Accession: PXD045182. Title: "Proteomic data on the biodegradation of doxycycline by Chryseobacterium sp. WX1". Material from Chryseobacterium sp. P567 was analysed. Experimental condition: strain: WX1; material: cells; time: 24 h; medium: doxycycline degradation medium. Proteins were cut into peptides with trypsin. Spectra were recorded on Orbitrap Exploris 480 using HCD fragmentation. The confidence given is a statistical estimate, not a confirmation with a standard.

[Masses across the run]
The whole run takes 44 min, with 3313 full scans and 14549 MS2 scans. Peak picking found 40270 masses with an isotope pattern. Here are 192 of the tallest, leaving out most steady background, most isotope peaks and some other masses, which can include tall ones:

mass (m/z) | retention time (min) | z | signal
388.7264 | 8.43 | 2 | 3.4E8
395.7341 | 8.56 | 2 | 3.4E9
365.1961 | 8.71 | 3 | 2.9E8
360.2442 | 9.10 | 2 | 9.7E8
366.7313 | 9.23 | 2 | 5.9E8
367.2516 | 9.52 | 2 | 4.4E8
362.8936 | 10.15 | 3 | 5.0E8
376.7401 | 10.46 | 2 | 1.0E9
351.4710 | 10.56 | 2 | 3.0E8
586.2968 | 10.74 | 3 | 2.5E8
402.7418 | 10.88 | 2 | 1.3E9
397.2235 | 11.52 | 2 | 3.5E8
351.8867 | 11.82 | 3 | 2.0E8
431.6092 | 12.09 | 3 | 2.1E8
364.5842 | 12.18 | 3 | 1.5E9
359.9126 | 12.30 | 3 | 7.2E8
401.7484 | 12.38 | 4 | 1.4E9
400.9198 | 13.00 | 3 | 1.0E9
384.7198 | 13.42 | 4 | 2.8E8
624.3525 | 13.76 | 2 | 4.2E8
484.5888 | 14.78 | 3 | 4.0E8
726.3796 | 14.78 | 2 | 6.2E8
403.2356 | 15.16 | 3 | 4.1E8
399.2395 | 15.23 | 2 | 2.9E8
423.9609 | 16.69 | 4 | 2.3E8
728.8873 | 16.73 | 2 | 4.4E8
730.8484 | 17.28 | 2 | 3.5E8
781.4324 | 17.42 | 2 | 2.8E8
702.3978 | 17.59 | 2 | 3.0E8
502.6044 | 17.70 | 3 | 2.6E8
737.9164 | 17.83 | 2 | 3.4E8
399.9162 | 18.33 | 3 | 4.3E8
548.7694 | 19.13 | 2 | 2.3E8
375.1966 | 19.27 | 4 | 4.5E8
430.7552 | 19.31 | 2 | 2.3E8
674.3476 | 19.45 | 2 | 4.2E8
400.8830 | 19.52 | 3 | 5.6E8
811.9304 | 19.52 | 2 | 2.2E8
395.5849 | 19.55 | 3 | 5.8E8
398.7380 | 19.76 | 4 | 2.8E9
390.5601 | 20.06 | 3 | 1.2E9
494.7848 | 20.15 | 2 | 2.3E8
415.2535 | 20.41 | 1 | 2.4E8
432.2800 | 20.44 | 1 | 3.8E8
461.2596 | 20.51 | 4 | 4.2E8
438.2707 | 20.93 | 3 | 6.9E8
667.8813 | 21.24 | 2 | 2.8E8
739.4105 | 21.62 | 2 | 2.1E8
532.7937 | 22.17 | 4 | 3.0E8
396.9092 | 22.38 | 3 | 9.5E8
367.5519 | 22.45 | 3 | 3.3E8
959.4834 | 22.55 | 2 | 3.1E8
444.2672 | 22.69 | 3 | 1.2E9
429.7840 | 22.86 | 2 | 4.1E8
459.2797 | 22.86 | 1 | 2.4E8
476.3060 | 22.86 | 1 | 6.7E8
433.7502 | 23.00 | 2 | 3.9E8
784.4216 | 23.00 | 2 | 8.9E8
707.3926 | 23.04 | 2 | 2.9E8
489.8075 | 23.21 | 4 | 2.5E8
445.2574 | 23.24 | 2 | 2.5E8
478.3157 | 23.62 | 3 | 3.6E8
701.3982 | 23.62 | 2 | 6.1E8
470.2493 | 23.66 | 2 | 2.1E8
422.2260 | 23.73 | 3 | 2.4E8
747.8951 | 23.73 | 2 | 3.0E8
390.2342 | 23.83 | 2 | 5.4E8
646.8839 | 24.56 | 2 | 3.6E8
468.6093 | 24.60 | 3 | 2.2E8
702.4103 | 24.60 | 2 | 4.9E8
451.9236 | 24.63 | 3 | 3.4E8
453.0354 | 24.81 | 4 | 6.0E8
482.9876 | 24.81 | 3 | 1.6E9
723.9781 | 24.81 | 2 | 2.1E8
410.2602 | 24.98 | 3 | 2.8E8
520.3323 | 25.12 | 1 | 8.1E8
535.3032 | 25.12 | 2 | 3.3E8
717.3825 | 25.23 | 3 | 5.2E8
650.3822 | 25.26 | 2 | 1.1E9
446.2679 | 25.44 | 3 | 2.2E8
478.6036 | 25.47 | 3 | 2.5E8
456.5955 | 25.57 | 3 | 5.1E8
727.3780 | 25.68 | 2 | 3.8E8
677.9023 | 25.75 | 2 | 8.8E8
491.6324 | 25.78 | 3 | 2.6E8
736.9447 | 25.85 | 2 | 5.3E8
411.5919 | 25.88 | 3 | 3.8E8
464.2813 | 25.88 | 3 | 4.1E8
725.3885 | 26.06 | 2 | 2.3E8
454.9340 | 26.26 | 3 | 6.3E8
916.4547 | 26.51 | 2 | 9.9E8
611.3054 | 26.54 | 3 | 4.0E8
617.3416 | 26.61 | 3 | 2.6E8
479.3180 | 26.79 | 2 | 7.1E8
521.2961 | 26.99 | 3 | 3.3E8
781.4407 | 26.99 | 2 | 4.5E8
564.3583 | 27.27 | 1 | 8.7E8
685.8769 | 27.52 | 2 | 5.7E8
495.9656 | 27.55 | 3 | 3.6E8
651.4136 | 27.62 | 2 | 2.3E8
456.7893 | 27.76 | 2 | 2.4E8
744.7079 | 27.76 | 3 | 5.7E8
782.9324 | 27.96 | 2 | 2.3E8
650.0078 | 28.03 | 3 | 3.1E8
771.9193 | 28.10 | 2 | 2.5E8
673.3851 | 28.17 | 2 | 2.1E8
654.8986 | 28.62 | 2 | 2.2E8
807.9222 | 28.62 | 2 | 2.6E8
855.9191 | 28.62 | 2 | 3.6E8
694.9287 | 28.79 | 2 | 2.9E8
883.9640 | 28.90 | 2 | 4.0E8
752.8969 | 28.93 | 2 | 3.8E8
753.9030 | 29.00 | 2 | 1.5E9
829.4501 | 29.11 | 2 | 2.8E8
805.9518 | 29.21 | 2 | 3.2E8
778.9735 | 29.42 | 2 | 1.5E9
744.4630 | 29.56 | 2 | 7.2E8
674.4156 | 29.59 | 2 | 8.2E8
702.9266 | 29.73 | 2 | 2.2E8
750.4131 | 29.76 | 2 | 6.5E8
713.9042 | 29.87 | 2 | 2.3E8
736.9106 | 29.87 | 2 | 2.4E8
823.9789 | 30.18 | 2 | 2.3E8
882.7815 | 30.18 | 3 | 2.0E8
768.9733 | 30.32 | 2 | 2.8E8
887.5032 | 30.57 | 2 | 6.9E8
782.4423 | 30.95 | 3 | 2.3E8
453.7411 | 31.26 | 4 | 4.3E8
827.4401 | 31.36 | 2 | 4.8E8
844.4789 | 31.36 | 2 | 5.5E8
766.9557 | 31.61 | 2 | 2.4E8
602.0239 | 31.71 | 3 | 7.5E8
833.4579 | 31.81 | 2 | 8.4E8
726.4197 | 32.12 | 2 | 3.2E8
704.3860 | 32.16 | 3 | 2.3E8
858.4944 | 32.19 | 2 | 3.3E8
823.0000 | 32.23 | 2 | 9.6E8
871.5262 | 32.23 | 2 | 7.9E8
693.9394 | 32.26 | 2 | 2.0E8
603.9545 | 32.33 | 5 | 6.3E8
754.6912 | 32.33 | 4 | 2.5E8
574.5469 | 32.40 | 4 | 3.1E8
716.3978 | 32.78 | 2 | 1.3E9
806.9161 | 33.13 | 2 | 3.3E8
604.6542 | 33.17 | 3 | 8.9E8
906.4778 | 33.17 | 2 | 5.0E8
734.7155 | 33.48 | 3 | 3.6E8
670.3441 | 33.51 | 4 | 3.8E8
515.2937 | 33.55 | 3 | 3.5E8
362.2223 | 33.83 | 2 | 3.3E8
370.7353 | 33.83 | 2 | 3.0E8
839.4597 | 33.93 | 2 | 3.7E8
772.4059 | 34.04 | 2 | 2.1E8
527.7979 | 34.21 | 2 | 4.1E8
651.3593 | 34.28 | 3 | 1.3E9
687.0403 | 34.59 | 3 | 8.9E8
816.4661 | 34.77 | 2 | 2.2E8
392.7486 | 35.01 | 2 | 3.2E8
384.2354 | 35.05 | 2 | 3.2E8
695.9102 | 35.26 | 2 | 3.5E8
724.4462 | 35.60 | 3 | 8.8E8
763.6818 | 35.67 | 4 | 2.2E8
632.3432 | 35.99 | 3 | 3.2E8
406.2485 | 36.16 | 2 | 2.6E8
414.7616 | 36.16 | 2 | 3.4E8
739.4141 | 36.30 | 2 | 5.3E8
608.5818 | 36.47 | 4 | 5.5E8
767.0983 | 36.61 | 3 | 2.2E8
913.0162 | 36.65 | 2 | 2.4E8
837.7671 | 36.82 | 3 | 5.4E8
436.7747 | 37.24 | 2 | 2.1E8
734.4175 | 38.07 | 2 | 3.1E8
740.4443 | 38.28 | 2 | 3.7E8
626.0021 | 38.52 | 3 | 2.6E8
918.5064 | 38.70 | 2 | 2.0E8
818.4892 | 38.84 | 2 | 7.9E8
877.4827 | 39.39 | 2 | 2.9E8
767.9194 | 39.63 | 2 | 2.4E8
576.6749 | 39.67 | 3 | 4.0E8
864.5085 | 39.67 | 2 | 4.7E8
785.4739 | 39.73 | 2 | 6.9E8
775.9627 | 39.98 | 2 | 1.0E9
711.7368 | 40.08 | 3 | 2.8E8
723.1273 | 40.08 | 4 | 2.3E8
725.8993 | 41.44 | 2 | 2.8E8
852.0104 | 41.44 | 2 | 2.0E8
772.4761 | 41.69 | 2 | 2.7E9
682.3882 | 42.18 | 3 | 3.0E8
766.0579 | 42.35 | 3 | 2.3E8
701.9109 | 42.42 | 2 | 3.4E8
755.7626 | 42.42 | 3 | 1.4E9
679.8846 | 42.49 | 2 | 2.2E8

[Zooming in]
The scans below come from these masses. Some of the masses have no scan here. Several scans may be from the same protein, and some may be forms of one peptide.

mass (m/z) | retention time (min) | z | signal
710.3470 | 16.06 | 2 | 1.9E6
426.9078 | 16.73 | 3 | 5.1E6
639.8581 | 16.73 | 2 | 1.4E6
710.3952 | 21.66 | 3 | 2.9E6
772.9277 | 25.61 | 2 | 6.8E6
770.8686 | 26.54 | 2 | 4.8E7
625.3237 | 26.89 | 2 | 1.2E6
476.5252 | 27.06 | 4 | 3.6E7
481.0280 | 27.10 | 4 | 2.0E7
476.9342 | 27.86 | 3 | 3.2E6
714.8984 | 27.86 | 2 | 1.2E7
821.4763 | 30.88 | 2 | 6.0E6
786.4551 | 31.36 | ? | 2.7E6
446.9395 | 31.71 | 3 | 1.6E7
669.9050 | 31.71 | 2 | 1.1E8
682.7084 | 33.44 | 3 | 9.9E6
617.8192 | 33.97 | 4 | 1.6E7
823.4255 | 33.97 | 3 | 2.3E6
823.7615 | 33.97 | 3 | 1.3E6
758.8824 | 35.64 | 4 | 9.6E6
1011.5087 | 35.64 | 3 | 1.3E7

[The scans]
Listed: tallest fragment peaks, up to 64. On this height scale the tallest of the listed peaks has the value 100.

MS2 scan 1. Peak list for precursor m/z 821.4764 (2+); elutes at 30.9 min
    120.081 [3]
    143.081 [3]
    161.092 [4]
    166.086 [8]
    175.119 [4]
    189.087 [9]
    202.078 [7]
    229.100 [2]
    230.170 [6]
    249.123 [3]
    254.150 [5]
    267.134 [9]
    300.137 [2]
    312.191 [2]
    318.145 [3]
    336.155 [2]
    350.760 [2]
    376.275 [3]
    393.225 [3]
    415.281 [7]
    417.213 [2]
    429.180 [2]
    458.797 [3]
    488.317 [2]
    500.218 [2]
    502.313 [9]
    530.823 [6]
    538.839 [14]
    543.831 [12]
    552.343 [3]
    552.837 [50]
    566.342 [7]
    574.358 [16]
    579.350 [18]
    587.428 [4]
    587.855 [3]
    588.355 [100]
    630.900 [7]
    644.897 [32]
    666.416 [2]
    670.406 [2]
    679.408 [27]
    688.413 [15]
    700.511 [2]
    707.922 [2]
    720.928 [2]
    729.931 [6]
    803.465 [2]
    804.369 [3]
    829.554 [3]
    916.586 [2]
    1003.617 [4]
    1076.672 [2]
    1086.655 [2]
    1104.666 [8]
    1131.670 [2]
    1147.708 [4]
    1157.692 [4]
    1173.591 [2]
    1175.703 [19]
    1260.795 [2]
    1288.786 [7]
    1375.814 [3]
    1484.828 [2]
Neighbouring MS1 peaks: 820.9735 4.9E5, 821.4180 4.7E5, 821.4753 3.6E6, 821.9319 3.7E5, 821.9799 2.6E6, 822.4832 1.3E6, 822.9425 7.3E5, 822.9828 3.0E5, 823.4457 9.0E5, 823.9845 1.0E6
Ions assigned:
166.086	y1
267.134	y2
587.428	b1
700.511	b2
829.554	b3
916.586	b4
1003.617	b5
502.313	b5²⁺
1104.666	b6
552.837	b6²⁺
1175.703	b7
588.355	b7²⁺
1288.786	b8
644.897	b8²⁺
1375.814	b9
688.413	b9²⁺
249.123	y2-H2O
336.155	y3-H2O
1086.655	b6-H2O
543.831	b6-H2O²⁺
1157.692	b7-H2O
579.350	b7-H2O²⁺
679.408	b9-H2O²⁺
729.931	b10-H2O²⁺
1076.672	a6
1147.708	a7
1260.795	a8
161.092	int ST-CO
189.087	int ST
120.081	immonium F
230.170	whole tag
Putative peptide: [+229.1629]-K[+229.1629]IESSTAISTF
Chance of being right: 99%
Source protein: TonB-dependent receptor (EU348_06015, A0A411DK81, Chryseobacterium indologenes)

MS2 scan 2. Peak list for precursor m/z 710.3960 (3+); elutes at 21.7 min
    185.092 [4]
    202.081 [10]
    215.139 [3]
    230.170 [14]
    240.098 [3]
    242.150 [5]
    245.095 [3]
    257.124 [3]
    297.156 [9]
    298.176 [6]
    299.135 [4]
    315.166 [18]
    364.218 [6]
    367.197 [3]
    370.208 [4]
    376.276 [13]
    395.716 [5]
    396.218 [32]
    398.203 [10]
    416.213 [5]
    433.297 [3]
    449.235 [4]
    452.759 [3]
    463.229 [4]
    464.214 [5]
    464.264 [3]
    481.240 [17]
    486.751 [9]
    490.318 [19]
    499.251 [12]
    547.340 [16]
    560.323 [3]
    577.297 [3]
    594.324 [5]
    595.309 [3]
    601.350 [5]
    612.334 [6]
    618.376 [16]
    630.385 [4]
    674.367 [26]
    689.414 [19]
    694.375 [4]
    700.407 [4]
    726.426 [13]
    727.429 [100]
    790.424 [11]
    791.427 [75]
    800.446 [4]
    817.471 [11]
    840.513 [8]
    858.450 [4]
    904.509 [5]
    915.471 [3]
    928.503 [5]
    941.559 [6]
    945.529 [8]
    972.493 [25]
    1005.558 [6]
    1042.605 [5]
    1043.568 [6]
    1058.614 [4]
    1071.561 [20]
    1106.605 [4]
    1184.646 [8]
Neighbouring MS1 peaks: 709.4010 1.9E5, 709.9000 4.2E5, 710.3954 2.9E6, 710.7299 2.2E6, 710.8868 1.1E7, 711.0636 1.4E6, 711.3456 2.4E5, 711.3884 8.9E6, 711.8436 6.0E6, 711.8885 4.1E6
Ions assigned:
376.276	y1
490.318	y2
618.376	y3
689.414	y4
817.471	y5
945.529	y6
1058.614	y7
560.323	b3
674.367	b4
858.450	b6
915.471	b7
972.493	b8
1071.561	b9
1184.646	b10
601.350	y3-NH3
800.446	y5-NH3
928.503	y6-NH3
1043.568	a9
202.081	int SGG
299.135	int NPS
370.208	int IQQ
398.203	int PSGGV
230.170	whole tag
Putative peptide: [+229.1629]-TQTNPSGGVIQQAQNK[+229.1629]
Chance of being right: 99%
Source protein: Lipopolysaccharide-assembly (EU348_13625, A0A411DU19, Chryseobacterium indologenes)

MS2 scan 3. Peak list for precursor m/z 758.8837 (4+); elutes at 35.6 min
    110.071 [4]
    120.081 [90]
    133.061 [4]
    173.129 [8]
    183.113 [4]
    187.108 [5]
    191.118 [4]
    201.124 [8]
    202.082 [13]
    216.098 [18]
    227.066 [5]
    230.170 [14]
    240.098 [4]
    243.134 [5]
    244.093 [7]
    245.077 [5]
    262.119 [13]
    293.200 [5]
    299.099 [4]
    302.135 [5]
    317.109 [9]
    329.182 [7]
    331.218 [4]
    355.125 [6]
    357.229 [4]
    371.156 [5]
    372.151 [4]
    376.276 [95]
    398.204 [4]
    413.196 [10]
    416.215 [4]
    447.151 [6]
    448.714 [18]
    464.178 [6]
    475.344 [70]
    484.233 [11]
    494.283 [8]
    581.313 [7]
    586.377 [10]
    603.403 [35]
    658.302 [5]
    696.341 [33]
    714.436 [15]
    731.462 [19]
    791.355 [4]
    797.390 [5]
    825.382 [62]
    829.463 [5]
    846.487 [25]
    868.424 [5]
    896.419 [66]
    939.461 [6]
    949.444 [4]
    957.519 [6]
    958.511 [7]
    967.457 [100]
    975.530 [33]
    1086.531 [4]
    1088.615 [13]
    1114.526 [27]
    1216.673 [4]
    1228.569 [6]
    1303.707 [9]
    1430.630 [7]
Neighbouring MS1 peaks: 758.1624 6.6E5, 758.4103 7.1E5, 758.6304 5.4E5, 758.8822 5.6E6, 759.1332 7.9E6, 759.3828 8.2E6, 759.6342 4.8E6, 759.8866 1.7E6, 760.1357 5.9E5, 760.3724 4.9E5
Ions assigned:
376.276	y1
475.344	y2
603.403	y3
731.462	y4
846.487	y5
975.530	y6
1088.615	y7
1216.673	y8
1303.707	y9
331.218	b1
494.283	b2
581.313	b3
696.341	b4
825.382	b5
896.419	b6
967.457	b7
1114.526	b8
1228.569	b9
1430.630	b11
586.377	y3-NH3
714.436	y4-NH3
829.463	y5-NH3
957.519	y6-H2O
958.511	y6-NH3
949.444	b7-H2O
797.390	a5
868.424	a6
939.461	a7
1086.531	a8
173.129	int SL-CO
183.113	int SL-H2O
187.108	int VS
201.124	int SL
202.082	int NS
216.098	int SQ
227.066	int DE-H2O
243.134	int IE
244.093	int DQ
245.077	int DE
262.119	int FN
299.099	int NSD-H2O
302.135	int SDV
317.109	int NSD
329.182	int LSQ
372.151	int DQQ
416.215	int SLSQ
464.178	int FNSD
120.081	immonium F
230.170	whole tag
Putative peptide: [+229.1629]-TYSDEAAFNSDVSLSQIEDQQVK[+229.1629]
Chance of being right: 99%
Source protein: Lipopolysaccharide-assembly (EU348_13625, A0A411DU19, Chryseobacterium indologenes)

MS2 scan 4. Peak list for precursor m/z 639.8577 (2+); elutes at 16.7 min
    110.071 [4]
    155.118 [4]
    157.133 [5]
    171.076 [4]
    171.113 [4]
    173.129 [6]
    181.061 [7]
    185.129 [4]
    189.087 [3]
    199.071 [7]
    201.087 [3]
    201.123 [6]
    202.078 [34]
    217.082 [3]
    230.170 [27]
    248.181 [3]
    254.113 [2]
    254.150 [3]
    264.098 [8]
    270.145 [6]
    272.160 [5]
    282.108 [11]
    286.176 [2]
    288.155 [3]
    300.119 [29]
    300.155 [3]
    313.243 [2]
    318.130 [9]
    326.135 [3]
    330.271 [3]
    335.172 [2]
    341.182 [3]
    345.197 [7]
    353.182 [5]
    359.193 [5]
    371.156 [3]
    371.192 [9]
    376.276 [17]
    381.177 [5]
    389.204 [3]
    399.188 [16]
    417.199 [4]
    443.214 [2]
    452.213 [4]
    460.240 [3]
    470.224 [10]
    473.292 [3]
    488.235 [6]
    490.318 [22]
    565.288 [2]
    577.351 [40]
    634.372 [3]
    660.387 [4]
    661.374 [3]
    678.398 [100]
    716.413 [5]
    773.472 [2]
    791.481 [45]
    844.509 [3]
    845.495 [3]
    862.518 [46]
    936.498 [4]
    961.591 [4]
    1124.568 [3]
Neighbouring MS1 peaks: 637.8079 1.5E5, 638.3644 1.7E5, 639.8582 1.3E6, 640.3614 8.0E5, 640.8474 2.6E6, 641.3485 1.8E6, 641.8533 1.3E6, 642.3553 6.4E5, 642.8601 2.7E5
Ions assigned:
376.276	y1
490.318	y2
577.351	y3
678.398	y4
791.481	y5
862.518	y6
961.591	y7
217.082	b2
318.130	b3
417.199	b4
488.235	b5
473.292	y2-NH3
660.387	y4-H2O
661.374	y4-NH3
773.472	y5-H2O
844.509	y6-H2O
845.495	y6-NH3
199.071	b2-H2O
300.119	b3-H2O
399.188	b4-H2O
470.224	b5-H2O
189.087	a2
389.204	a4
460.240	a5
157.133	int AI-CO
171.113	int VA
173.129	int TV-CO
185.129	int AI
201.123	int TV
254.150	int TVA-H2O
270.145	int STV-H2O
272.160	int TVA
286.176	int AIT
288.155	int STV
359.193	int STVA
230.170	whole tag
Putative peptide: ESTVAITSNK[+229.1629]
Chance of being right: 99%
Source protein: C-type lysozyme inhibitor domain-containing protein (EU348_12140, A0A411DNH0, Chryseobacterium indologenes)

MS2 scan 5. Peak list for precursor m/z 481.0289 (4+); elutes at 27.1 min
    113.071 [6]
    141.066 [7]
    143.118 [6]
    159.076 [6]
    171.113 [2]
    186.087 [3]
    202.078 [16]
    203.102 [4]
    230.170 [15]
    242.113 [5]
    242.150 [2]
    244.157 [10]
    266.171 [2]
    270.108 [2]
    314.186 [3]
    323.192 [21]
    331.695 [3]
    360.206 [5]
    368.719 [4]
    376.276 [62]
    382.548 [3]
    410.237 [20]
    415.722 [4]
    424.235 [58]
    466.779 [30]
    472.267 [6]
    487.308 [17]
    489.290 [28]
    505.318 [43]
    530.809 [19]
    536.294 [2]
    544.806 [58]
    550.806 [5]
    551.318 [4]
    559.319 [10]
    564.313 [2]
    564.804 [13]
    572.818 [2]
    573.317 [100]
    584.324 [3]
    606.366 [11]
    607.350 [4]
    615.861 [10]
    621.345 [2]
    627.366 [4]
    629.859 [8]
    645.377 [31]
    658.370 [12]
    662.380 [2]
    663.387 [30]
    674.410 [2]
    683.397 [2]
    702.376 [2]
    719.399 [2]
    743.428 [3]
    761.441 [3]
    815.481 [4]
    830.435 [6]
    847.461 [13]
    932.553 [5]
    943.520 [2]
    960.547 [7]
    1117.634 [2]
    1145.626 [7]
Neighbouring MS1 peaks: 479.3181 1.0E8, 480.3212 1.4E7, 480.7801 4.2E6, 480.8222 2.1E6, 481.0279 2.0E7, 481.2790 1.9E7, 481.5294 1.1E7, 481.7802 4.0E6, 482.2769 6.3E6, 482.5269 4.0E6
Ions assigned:
376.276	y1
505.318	y2
606.366	y3
663.387	y4
662.380	b3
331.695	b3²⁺
719.399	b4
360.206	b4²⁺
847.461	b5
424.235	b5²⁺
960.547	b6
544.806	b7²⁺
1145.626	b8
573.317	b8²⁺
629.859	b9²⁺
658.370	b10²⁺
487.308	y2-H2O
244.157	y2-H2O²⁺
645.377	y4-H2O
323.192	y4-H2O²⁺
815.481	y6-H2O
702.376	b4-NH3
830.435	b5-NH3
415.722	b5-NH3²⁺
943.520	b6-NH3
472.267	b6-NH3²⁺
536.294	b7-NH3²⁺
564.313	b8-H2O²⁺
564.804	b8-NH3²⁺
621.345	b9-NH3²⁺
932.553	a6
1117.634	a8
141.066	int GT-H2O
143.118	int GL-CO
159.076	int GT
171.113	int GL
186.087	int GQ
242.150	int QL
230.170	whole tag
Putative peptide: [+229.1629]-RFEGQLQGLGTEK[+229.1629]
Chance of being right: 99%
Source protein: Periplasmic chaperone PpiD (EU348_13335, A0A411DP82, Chryseobacterium indologenes)

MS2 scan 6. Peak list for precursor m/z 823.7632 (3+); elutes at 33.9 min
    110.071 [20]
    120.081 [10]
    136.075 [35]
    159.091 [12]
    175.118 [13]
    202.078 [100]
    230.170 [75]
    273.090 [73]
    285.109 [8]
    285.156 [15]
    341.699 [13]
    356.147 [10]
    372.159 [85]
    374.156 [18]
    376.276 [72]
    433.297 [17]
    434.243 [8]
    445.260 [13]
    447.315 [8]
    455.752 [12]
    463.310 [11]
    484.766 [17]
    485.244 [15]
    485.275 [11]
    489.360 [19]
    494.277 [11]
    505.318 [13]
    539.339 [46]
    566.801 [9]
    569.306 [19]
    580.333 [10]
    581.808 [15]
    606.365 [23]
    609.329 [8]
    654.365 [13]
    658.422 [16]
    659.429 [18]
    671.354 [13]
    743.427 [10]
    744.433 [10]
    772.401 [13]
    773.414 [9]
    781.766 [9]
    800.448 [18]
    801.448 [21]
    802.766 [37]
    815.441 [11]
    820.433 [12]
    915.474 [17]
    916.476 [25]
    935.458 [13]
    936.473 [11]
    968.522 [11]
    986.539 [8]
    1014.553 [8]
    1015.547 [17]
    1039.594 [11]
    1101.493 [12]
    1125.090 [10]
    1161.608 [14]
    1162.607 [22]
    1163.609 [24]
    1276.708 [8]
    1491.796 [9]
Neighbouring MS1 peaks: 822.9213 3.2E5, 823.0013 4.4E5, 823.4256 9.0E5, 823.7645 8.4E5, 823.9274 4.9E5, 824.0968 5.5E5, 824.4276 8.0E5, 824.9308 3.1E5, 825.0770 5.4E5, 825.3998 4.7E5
Ions assigned:
376.276	y1
463.310	y2
820.433	y6
935.458	y7
671.354	b5
772.401	b6
986.539	b8
968.522	b8-H2O
136.075	immonium Y
230.170	whole tag
Putative peptide: [+229.1629]-SDAPATLTYAEALDGGDQSK[+229.1629] picked at isotope +1
Chance of being right: 75%
Next best: something unlisted (25%)
Source protein: S9 family peptidase (EU348_21520, A0A411DTD5, Chryseobacterium indologenes), if the peptide is right

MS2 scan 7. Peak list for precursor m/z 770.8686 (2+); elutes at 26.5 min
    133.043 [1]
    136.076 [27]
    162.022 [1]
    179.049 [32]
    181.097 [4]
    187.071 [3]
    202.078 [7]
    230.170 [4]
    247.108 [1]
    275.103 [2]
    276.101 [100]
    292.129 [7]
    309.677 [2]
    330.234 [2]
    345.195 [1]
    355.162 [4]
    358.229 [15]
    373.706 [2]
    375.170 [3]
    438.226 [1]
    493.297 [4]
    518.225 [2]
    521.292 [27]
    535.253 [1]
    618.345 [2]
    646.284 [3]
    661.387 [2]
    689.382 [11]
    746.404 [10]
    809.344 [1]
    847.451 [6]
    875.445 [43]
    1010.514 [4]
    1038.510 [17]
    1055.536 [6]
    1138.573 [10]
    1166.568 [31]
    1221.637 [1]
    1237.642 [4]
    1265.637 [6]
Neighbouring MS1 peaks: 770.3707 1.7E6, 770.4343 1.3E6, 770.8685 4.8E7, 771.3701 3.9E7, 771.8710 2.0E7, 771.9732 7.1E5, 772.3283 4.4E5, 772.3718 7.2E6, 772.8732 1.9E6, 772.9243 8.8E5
Ions assigned:
179.049	y1
276.101	y2
375.170	y3
358.229	b1
521.292	b2
618.345	b3
689.382	b4
746.404	b5
875.445	b6
1038.510	b7
1166.568	b8
1265.637	b9
330.234	a1
493.297	a2
661.387	a4
847.451	a6
1010.514	a7
1138.573	a8
1237.642	a9
187.071	int GE
292.129	int YQ
355.162	int PAGE
518.225	int PAGEY
646.284	int PAGEYQ
133.043	immonium C(cam)
136.076	immonium Y
230.170	whole tag
Putative peptide: [+229.1629]-QYPAGEYQVPC[+57.0215]
Chance of being right: 99%
Source protein: 2,3,4,5-tetrahydropyridine-2,6-dicarboxylate N-succinyltransferase (EU348_22280, A0A411DTN9, Chryseobacterium indologenes)

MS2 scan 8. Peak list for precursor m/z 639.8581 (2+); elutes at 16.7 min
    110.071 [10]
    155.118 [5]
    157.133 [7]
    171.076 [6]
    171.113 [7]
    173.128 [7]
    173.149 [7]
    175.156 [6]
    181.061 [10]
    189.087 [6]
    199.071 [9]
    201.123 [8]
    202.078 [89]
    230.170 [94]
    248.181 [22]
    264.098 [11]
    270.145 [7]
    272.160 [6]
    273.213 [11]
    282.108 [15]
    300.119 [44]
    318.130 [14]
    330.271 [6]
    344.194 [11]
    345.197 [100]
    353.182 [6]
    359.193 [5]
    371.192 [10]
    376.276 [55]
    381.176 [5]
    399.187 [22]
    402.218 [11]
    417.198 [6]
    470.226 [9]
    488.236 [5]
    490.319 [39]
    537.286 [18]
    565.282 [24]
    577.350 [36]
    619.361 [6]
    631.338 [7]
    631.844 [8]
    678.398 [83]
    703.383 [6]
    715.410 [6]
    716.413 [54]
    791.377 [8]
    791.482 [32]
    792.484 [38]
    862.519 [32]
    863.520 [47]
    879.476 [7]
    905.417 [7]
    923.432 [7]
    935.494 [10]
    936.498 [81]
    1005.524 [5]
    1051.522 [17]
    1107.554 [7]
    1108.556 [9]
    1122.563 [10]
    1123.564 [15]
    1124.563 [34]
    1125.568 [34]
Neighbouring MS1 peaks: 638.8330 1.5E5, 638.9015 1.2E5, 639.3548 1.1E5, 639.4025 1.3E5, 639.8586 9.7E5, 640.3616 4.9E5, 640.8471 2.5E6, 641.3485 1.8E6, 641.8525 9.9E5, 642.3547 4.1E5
Same precursor as scan 4 and at about the same time. The peaks in common include that scan's b4, b5, y1, y2, y3, y4, y5 and y6.
Ions assigned:
376.276	y1
490.319	y2
577.350	y3
678.398	y4
791.482	y5
862.519	y6
318.130	b3
417.198	b4
488.236	b5
199.071	b2-H2O
300.119	b3-H2O
399.187	b4-H2O
470.226	b5-H2O
189.087	a2
272.160	int TVA
359.193	int STVA
230.170	whole tag
Putative peptide: ESTVAITSNK[+229.1629]
Chance of being right: 99%
Source protein: C-type lysozyme inhibitor domain-containing protein (EU348_12140, A0A411DNH0, Chryseobacterium indologenes)

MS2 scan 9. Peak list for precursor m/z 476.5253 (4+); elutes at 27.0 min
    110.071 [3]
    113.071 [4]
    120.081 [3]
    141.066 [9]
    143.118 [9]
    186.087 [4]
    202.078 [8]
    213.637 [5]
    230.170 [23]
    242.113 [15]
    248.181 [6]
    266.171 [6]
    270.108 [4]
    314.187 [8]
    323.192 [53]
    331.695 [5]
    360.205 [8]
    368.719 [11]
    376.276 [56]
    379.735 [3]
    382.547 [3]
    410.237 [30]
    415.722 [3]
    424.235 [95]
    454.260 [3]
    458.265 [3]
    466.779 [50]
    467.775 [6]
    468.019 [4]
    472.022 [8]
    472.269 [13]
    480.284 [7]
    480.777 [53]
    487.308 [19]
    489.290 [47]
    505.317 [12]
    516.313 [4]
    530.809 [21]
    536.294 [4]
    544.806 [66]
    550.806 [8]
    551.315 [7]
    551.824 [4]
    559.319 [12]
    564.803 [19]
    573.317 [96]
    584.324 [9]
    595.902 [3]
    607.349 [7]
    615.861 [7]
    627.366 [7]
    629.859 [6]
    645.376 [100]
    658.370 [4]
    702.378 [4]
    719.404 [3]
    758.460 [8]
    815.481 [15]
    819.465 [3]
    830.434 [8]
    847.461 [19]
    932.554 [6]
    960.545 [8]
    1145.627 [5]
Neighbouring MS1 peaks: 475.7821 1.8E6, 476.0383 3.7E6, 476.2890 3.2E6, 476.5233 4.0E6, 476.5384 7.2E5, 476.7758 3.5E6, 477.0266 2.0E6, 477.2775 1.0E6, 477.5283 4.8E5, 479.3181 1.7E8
Against scan 5, the neutral mass is about 18.01 Da lighter. The peaks in common include scan 5's b6, b7²⁺, b8, b8²⁺, b9²⁺, b10²⁺, y1 and y2. Shifted by that mass: that scan's y4 to 645.376.
Ions assigned:
376.276	y1
505.317	y2
645.376	y4
323.192	y4²⁺
758.460	y5
379.735	y5²⁺
815.481	y6
472.269	y7²⁺
331.695	b3²⁺
719.404	b4
360.205	b4²⁺
847.461	b5
424.235	b5²⁺
960.545	b6
480.777	b6²⁺
544.806	b7²⁺
1145.627	b8
573.317	b8²⁺
629.859	b9²⁺
658.370	b10²⁺
487.308	y2-H2O
627.366	y4-H2O
314.187	y4-H2O²⁺
516.313	b2-NH3
702.378	b4-NH3
830.434	b5-NH3
415.722	b5-NH3²⁺
536.294	b7-NH3²⁺
564.803	b8-NH3²⁺
819.465	a5
932.554	a6
472.022	precursor-H2O⁴⁺
113.071	int GT[-18.0106]-CO
141.066	int GT[-18.0106]
186.087	int GQ
270.108	int GT[-18.0106]E
120.081	immonium F
230.170	whole tag
Putative peptide: [+229.1629]-RFEGQLQGLGT[-18.0106]EK[+229.1629]
Chance of being right: 85%
Next best: [+229.1629]-RFEGQLQGLGTE[-18.0106]K[+229.1629] (5%)
Source protein: Periplasmic chaperone PpiD (EU348_13335, A0A411DP82, Chryseobacterium indologenes)

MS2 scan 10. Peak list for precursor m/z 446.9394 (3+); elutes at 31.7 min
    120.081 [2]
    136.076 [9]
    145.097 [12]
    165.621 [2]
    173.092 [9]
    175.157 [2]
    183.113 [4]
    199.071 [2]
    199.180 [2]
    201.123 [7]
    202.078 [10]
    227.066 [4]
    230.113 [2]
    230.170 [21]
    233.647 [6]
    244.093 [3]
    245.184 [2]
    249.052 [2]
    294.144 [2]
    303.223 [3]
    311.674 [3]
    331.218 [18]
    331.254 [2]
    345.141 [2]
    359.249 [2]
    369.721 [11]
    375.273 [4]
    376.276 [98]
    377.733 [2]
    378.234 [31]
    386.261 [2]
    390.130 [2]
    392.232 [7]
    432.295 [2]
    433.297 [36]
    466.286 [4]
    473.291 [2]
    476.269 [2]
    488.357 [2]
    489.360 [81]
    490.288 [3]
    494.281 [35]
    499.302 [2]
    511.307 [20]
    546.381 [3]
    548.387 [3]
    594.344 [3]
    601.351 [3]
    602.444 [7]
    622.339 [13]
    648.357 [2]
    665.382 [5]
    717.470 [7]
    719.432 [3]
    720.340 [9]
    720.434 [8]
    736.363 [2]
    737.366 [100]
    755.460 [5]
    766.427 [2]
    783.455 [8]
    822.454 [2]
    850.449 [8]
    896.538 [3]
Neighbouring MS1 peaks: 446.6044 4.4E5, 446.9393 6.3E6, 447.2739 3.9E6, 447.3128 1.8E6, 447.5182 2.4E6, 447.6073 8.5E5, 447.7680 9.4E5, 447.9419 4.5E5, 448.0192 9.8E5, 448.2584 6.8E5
Ions assigned:
376.276	y1
489.360	y2
245.184	y2²⁺
602.444	y3
717.470	y4
331.218	b1
494.281	b2
622.339	b3
737.366	b4
850.449	b5
359.249	y1-NH3
476.269	b2-H2O
720.340	b4-NH3
303.223	a1
466.286	a2
594.344	a3
822.454	a5
244.093	int QD
136.076	immonium Y
230.170	whole tag
Putative peptide: [+229.1629]-TYQDLLK[+229.1629]
Chance of being right: 99%
Source protein: S9 family peptidase (EU348_21520, A0A411DTD5, Chryseobacterium indologenes)

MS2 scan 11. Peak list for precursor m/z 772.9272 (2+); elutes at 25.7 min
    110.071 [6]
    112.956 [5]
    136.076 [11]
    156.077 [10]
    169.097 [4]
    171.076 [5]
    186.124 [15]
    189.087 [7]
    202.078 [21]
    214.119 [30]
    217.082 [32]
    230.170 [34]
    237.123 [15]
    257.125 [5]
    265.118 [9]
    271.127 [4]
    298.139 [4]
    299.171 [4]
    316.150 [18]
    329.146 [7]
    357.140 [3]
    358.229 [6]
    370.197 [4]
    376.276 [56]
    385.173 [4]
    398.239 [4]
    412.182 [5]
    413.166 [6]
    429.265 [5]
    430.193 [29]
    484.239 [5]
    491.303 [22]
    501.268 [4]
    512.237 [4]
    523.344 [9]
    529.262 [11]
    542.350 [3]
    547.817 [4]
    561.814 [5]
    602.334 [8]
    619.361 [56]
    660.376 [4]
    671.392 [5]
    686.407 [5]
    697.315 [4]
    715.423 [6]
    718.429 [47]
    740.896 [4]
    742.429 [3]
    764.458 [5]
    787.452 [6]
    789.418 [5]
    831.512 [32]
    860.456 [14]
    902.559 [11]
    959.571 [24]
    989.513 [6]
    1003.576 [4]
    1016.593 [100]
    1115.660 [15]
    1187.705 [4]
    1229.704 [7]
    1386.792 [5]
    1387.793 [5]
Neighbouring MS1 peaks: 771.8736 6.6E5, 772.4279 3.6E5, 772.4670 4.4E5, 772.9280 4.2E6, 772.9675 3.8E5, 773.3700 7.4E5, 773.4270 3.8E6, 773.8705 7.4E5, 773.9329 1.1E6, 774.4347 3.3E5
Ions assigned:
376.276	y1
491.303	y2
619.361	y3
718.429	y4
831.512	y5
959.571	y7
1016.593	y8
1115.660	y9
1229.704	y10
217.082	b2
316.150	b3
430.193	b4
529.262	b5
602.334	y3-NH3
298.139	b3-H2O
412.182	b4-H2O
413.166	b4-NH3
512.237	b5-NH3
697.315	b8-NH3
189.087	a2
501.268	a5
186.124	int VN-CO
214.119	int VN
299.171	int GGAL
329.146	int DVN
230.170	whole tag
Putative peptide: TDVNVGGALVQDK[+229.1629]
Chance of being right: 99%
Source protein: TonB-dependent receptor (EU348_06015, A0A411DK81, Chryseobacterium indologenes)

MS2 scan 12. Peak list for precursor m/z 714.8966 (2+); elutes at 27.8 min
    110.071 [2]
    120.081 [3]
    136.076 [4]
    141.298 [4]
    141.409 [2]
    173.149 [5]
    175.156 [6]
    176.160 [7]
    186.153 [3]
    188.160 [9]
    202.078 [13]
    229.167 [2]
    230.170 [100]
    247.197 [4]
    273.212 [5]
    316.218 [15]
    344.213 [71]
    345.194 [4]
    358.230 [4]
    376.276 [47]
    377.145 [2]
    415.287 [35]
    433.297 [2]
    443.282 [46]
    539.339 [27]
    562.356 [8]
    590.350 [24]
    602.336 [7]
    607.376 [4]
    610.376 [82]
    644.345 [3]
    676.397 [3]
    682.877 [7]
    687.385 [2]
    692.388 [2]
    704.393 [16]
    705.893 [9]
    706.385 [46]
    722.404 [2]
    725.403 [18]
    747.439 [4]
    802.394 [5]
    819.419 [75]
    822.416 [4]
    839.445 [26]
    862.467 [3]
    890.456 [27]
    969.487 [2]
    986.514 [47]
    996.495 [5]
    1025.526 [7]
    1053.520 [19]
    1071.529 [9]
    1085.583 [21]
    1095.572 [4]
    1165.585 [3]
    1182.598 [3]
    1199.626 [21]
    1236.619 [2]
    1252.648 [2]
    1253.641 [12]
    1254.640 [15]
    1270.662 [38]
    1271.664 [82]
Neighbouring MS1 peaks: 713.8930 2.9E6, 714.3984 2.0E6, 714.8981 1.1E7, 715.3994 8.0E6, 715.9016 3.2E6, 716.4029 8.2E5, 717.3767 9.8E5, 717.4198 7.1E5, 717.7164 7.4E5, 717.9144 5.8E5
Ions assigned:
376.276	y1
539.339	y2
610.376	y3
725.403	y4
839.445	y5
986.514	y6
1085.583	y7
344.213	b1
443.282	b2
590.350	b3
704.393	b4
819.419	b5
890.456	b6
1053.520	b7
822.416	y5-NH3
969.487	y6-NH3
802.394	b5-NH3
316.218	a1
415.287	a2
562.356	a3
676.397	a4
862.467	a6
1025.526	a7
705.893	precursor-H2O²⁺
706.385	precursor-NH3²⁺
377.145	int FND
120.081	immonium F
136.076	immonium Y
230.170	whole tag
Putative peptide: [+229.1629]-NVFNDAYK[+229.1629]
Chance of being right: 99%
Source protein: DNA recombination protein RmuC (EU348_12435, A0A411DNS2, Chryseobacterium indologenes)

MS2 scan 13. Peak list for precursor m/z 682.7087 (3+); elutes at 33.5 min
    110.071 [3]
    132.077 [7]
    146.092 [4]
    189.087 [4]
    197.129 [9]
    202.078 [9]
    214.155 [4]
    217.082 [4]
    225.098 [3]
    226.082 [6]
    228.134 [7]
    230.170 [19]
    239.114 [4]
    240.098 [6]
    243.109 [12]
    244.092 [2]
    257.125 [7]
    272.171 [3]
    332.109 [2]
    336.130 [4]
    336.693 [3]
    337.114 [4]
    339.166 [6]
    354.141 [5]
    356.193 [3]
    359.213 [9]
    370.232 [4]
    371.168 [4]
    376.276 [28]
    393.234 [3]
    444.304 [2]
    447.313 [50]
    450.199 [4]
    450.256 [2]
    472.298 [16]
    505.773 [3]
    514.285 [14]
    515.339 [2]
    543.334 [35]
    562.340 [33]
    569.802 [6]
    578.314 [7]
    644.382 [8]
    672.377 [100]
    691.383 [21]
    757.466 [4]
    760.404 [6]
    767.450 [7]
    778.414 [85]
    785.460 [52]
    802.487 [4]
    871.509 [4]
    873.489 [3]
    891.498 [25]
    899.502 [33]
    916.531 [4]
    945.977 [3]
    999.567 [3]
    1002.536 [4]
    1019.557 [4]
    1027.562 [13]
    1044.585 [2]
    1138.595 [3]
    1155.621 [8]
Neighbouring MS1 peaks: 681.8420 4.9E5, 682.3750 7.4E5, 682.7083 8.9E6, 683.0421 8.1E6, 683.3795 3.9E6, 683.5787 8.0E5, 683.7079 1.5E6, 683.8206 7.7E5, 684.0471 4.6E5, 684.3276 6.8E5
Ions assigned:
376.276	y1
447.313	y2
562.340	y3
691.383	y4
778.414	y5
891.498	y6
1019.557	y7
359.213	b1
472.298	b2
543.334	b3
672.377	b4
785.460	b5
899.502	b6
1027.562	b7
1155.621	b8
760.404	y5-H2O
873.489	y6-H2O
1002.536	y7-NH3
767.450	b5-H2O
1138.595	b8-NH3
444.304	a2
515.339	a3
644.382	a4
757.466	a5
871.509	a6
999.567	a7
189.087	int SE-CO
217.082	int SE
228.134	int LN
243.109	int NQ
257.125	int QQ
332.109	int SED
356.193	int LNQ
371.168	int NQQ
230.170	whole tag
Putative peptide: [+229.1629]-ELAELNQQISEDAK[+229.1629]
Chance of being right: 99%
Source protein: DNA recombination protein RmuC (EU348_12435, A0A411DNS2, Chryseobacterium indologenes)

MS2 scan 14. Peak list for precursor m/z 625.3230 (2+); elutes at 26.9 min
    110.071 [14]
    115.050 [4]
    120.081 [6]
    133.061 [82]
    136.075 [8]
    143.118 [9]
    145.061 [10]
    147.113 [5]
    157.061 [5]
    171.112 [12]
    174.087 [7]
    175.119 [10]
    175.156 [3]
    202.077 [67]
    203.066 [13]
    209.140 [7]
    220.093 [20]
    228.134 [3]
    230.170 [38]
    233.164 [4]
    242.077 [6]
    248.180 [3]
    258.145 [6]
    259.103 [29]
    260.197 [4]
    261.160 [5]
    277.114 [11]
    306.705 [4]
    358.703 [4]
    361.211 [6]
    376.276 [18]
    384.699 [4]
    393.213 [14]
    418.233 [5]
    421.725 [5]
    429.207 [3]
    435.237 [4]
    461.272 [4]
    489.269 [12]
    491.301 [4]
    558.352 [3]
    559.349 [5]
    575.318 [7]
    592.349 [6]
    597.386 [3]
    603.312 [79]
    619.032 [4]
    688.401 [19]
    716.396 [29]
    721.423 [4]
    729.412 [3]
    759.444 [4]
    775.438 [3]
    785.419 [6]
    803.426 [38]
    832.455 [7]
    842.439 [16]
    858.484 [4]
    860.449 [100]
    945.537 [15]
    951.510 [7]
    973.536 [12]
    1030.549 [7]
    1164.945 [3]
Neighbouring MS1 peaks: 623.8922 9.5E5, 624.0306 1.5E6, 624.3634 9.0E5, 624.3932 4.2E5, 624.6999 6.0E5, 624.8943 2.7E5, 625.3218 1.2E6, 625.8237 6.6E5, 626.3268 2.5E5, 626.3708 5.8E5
Ions assigned:
133.061	y1
220.093	y2
277.114	y3
361.211	b1
418.233	b2
489.269	b3
603.312	b4
716.396	b5
803.426	b6
860.449	b7
973.536	b8
1030.549	b9
115.050	y1-H2O
203.066	y2-NH3
259.103	y3-H2O
429.207	y5-H2O
785.419	b6-H2O
842.439	b7-H2O
461.272	a3
575.318	a4
688.401	a5
775.438	a6
832.455	a7
945.537	a8
143.118	int GI-CO
145.061	int SG
171.112	int GI
228.134	int NI
258.145	int ISG
230.170	whole tag
Putative peptide: [+229.1629]-MGANISGIGSN
Chance of being right: 99%
Source protein: UDP-N-acetylglucosamine 1-carboxyvinyltransferase (murA, A0A1Z3W4A5, Chryseobacterium indologenes)

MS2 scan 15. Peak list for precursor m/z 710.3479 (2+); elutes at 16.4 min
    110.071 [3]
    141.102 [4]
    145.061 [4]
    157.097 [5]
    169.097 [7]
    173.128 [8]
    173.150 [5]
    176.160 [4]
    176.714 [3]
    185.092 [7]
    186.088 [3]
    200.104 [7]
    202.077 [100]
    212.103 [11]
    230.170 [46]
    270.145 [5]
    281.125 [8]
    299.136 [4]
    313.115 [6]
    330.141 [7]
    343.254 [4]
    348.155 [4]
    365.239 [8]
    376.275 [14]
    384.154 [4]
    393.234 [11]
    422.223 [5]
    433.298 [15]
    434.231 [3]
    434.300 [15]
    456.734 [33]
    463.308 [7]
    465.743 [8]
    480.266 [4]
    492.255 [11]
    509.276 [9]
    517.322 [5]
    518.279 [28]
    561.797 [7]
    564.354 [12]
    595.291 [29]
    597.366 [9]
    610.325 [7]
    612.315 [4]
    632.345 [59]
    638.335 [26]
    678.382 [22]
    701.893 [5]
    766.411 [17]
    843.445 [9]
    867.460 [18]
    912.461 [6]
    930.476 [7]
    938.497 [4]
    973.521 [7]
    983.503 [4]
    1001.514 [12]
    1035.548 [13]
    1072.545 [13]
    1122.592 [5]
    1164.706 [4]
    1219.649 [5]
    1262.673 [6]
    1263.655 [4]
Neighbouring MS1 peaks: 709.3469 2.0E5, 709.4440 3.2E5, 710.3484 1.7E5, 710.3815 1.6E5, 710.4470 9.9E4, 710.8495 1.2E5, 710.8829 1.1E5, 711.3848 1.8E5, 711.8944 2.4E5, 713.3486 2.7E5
Ions assigned:
348.155	y4
343.254	b1
517.322	b3
632.345	b4
843.445	b6
930.476	b7
1001.514	b8
1072.545	b9
145.061	y2-H2O
330.141	y4-H2O
912.461	b7-H2O
983.503	b8-H2O
973.521	a8
230.170	whole tag
Putative peptide: [+229.1629]-LSSDPNSAAQGGS
Chance of being right: 99%
Source protein: Periplasmic chaperone PpiD (EU348_13335, A0A411DP82, Chryseobacterium indologenes)

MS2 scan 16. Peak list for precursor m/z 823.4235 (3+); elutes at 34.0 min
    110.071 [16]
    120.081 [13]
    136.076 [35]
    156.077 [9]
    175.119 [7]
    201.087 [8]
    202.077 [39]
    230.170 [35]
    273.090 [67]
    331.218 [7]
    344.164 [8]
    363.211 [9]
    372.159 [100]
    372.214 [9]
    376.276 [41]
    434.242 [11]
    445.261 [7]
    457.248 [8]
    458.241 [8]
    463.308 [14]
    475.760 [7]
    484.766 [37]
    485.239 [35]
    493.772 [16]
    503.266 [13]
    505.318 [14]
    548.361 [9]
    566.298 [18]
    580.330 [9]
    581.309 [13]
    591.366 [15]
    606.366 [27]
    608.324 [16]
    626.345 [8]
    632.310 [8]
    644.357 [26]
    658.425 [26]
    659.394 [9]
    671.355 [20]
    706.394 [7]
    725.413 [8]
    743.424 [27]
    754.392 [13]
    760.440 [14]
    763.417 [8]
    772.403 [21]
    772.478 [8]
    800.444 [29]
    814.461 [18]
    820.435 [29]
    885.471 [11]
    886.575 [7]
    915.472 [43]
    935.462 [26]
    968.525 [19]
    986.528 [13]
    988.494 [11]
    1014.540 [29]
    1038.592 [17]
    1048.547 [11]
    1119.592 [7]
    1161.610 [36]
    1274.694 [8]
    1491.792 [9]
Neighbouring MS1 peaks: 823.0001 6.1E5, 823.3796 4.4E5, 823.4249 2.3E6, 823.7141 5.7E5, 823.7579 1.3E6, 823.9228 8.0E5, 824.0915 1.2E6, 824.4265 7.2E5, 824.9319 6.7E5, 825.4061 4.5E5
Ions assigned:
376.276	y1
463.308	y2
591.366	y3
706.394	y4
763.417	y5
820.435	y6
935.462	y7
1048.547	y8
1119.592	y9
503.266	b3
671.355	b5
772.403	b6
986.528	b8
754.392	b6-H2O
968.525	b8-H2O
136.076	immonium Y
230.170	whole tag
Putative peptide: [+229.1629]-SDAPATLTYAEALDGGDQSK[+229.1629]
Chance of being right: 99%
Source protein: S9 family peptidase (EU348_21520, A0A411DTD5, Chryseobacterium indologenes)

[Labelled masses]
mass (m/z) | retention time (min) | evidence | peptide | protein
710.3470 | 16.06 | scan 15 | [+229.1629]-LSSDPNSAAQGGS | Periplasmic chaperone PpiD (A0A411DP82)
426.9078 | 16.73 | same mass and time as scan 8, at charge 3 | ESTVAITSNK[+229.1629] | C-type lysozyme inhibitor domain-containing protein (A0A411DNH0)
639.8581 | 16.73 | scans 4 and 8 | ESTVAITSNK[+229.1629] | C-type lysozyme inhibitor domain-containing protein (A0A411DNH0)
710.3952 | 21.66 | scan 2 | [+229.1629]-TQTNPSGGVIQQAQNK[+229.1629] | Lipopolysaccharide-assembly (A0A411DU19)
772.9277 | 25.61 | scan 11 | TDVNVGGALVQDK[+229.1629] | TonB-dependent receptor (A0A411DK81)
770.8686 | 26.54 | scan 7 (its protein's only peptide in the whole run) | [+229.1629]-QYPAGEYQVPC[+57.0215] | 2,3,4,5-tetrahydropyridine-2,6-dicarboxylate N-succinyltransferase (A0A411DTN9) (rests on one peptide)
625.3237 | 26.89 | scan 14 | [+229.1629]-MGANISGIGSN | murA
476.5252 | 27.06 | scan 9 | [+229.1629]-RFEGQLQGLGT[-18.0106]EK[+229.1629] (site uncertain) | Periplasmic chaperone PpiD (A0A411DP82)
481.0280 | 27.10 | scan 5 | [+229.1629]-RFEGQLQGLGTEK[+229.1629] | Periplasmic chaperone PpiD (A0A411DP82)
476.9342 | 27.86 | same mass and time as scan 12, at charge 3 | [+229.1629]-NVFNDAYK[+229.1629] | DNA recombination protein RmuC (A0A411DNS2)
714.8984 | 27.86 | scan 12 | [+229.1629]-NVFNDAYK[+229.1629] | DNA recombination protein RmuC (A0A411DNS2)
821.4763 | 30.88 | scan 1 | [+229.1629]-K[+229.1629]IESSTAISTF | TonB-dependent receptor (A0A411DK81)
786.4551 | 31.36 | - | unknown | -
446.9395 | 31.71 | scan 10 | [+229.1629]-TYQDLLK[+229.1629] | S9 family peptidase (A0A411DTD5)
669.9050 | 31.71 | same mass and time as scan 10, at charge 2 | [+229.1629]-TYQDLLK[+229.1629] | S9 family peptidase (A0A411DTD5)
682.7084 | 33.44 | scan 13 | [+229.1629]-ELAELNQQISEDAK[+229.1629] | DNA recombination protein RmuC (A0A411DNS2)
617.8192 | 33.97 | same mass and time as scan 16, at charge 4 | [+229.1629]-SDAPATLTYAEALDGGDQSK[+229.1629] | S9 family peptidase (A0A411DTD5)
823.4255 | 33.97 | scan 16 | [+229.1629]-SDAPATLTYAEALDGGDQSK[+229.1629] | S9 family peptidase (A0A411DTD5)
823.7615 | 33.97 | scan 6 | [+229.1629]-SDAPATLTYAEALDGGDQSK[+229.1629] picked at isotope +1 (uncertain) | S9 family peptidase (A0A411DTD5), if the peptide is right
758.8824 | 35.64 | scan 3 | [+229.1629]-TYSDEAAFNSDVSLSQIEDQQVK[+229.1629] | Lipopolysaccharide-assembly (A0A411DU19)
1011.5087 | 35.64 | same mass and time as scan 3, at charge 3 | [+229.1629]-TYSDEAAFNSDVSLSQIEDQQVK[+229.1629] | Lipopolysaccharide-assembly (A0A411DU19)

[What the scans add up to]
- Scans 1 and 11: 2 peptides of TonB-dependent receptor (EU348_06015, A0A411DK81, Chryseobacterium indologenes). These scans cover residues 49-59 and 189-201 of its 809 residues.
- Scans 2 and 3: 2 peptides of Lipopolysaccharide-assembly (EU348_13625, A0A411DU19, Chryseobacterium indologenes). These scans cover residues 106-121 and 143-165 of its 183 residues.
- Scans 5, 9 and 15: 2 peptides of Periplasmic chaperone PpiD (EU348_13335, A0A411DP82, Chryseobacterium indologenes). These scans cover residues 394-406 and 513-525 of its 717 residues.
- Scans 10 and 16: 2 peptides of S9 family peptidase (EU348_21520, A0A411DTD5, Chryseobacterium indologenes). These scans cover residues 212-218 and 326-345 of its 800 residues. Scan 6 may belong here too.
- Scans 12 and 13: 2 peptides of DNA recombination protein RmuC (EU348_12435, A0A411DNS2, Chryseobacterium indologenes). These scans cover residues 219-232 and 451-458 of its 501 residues.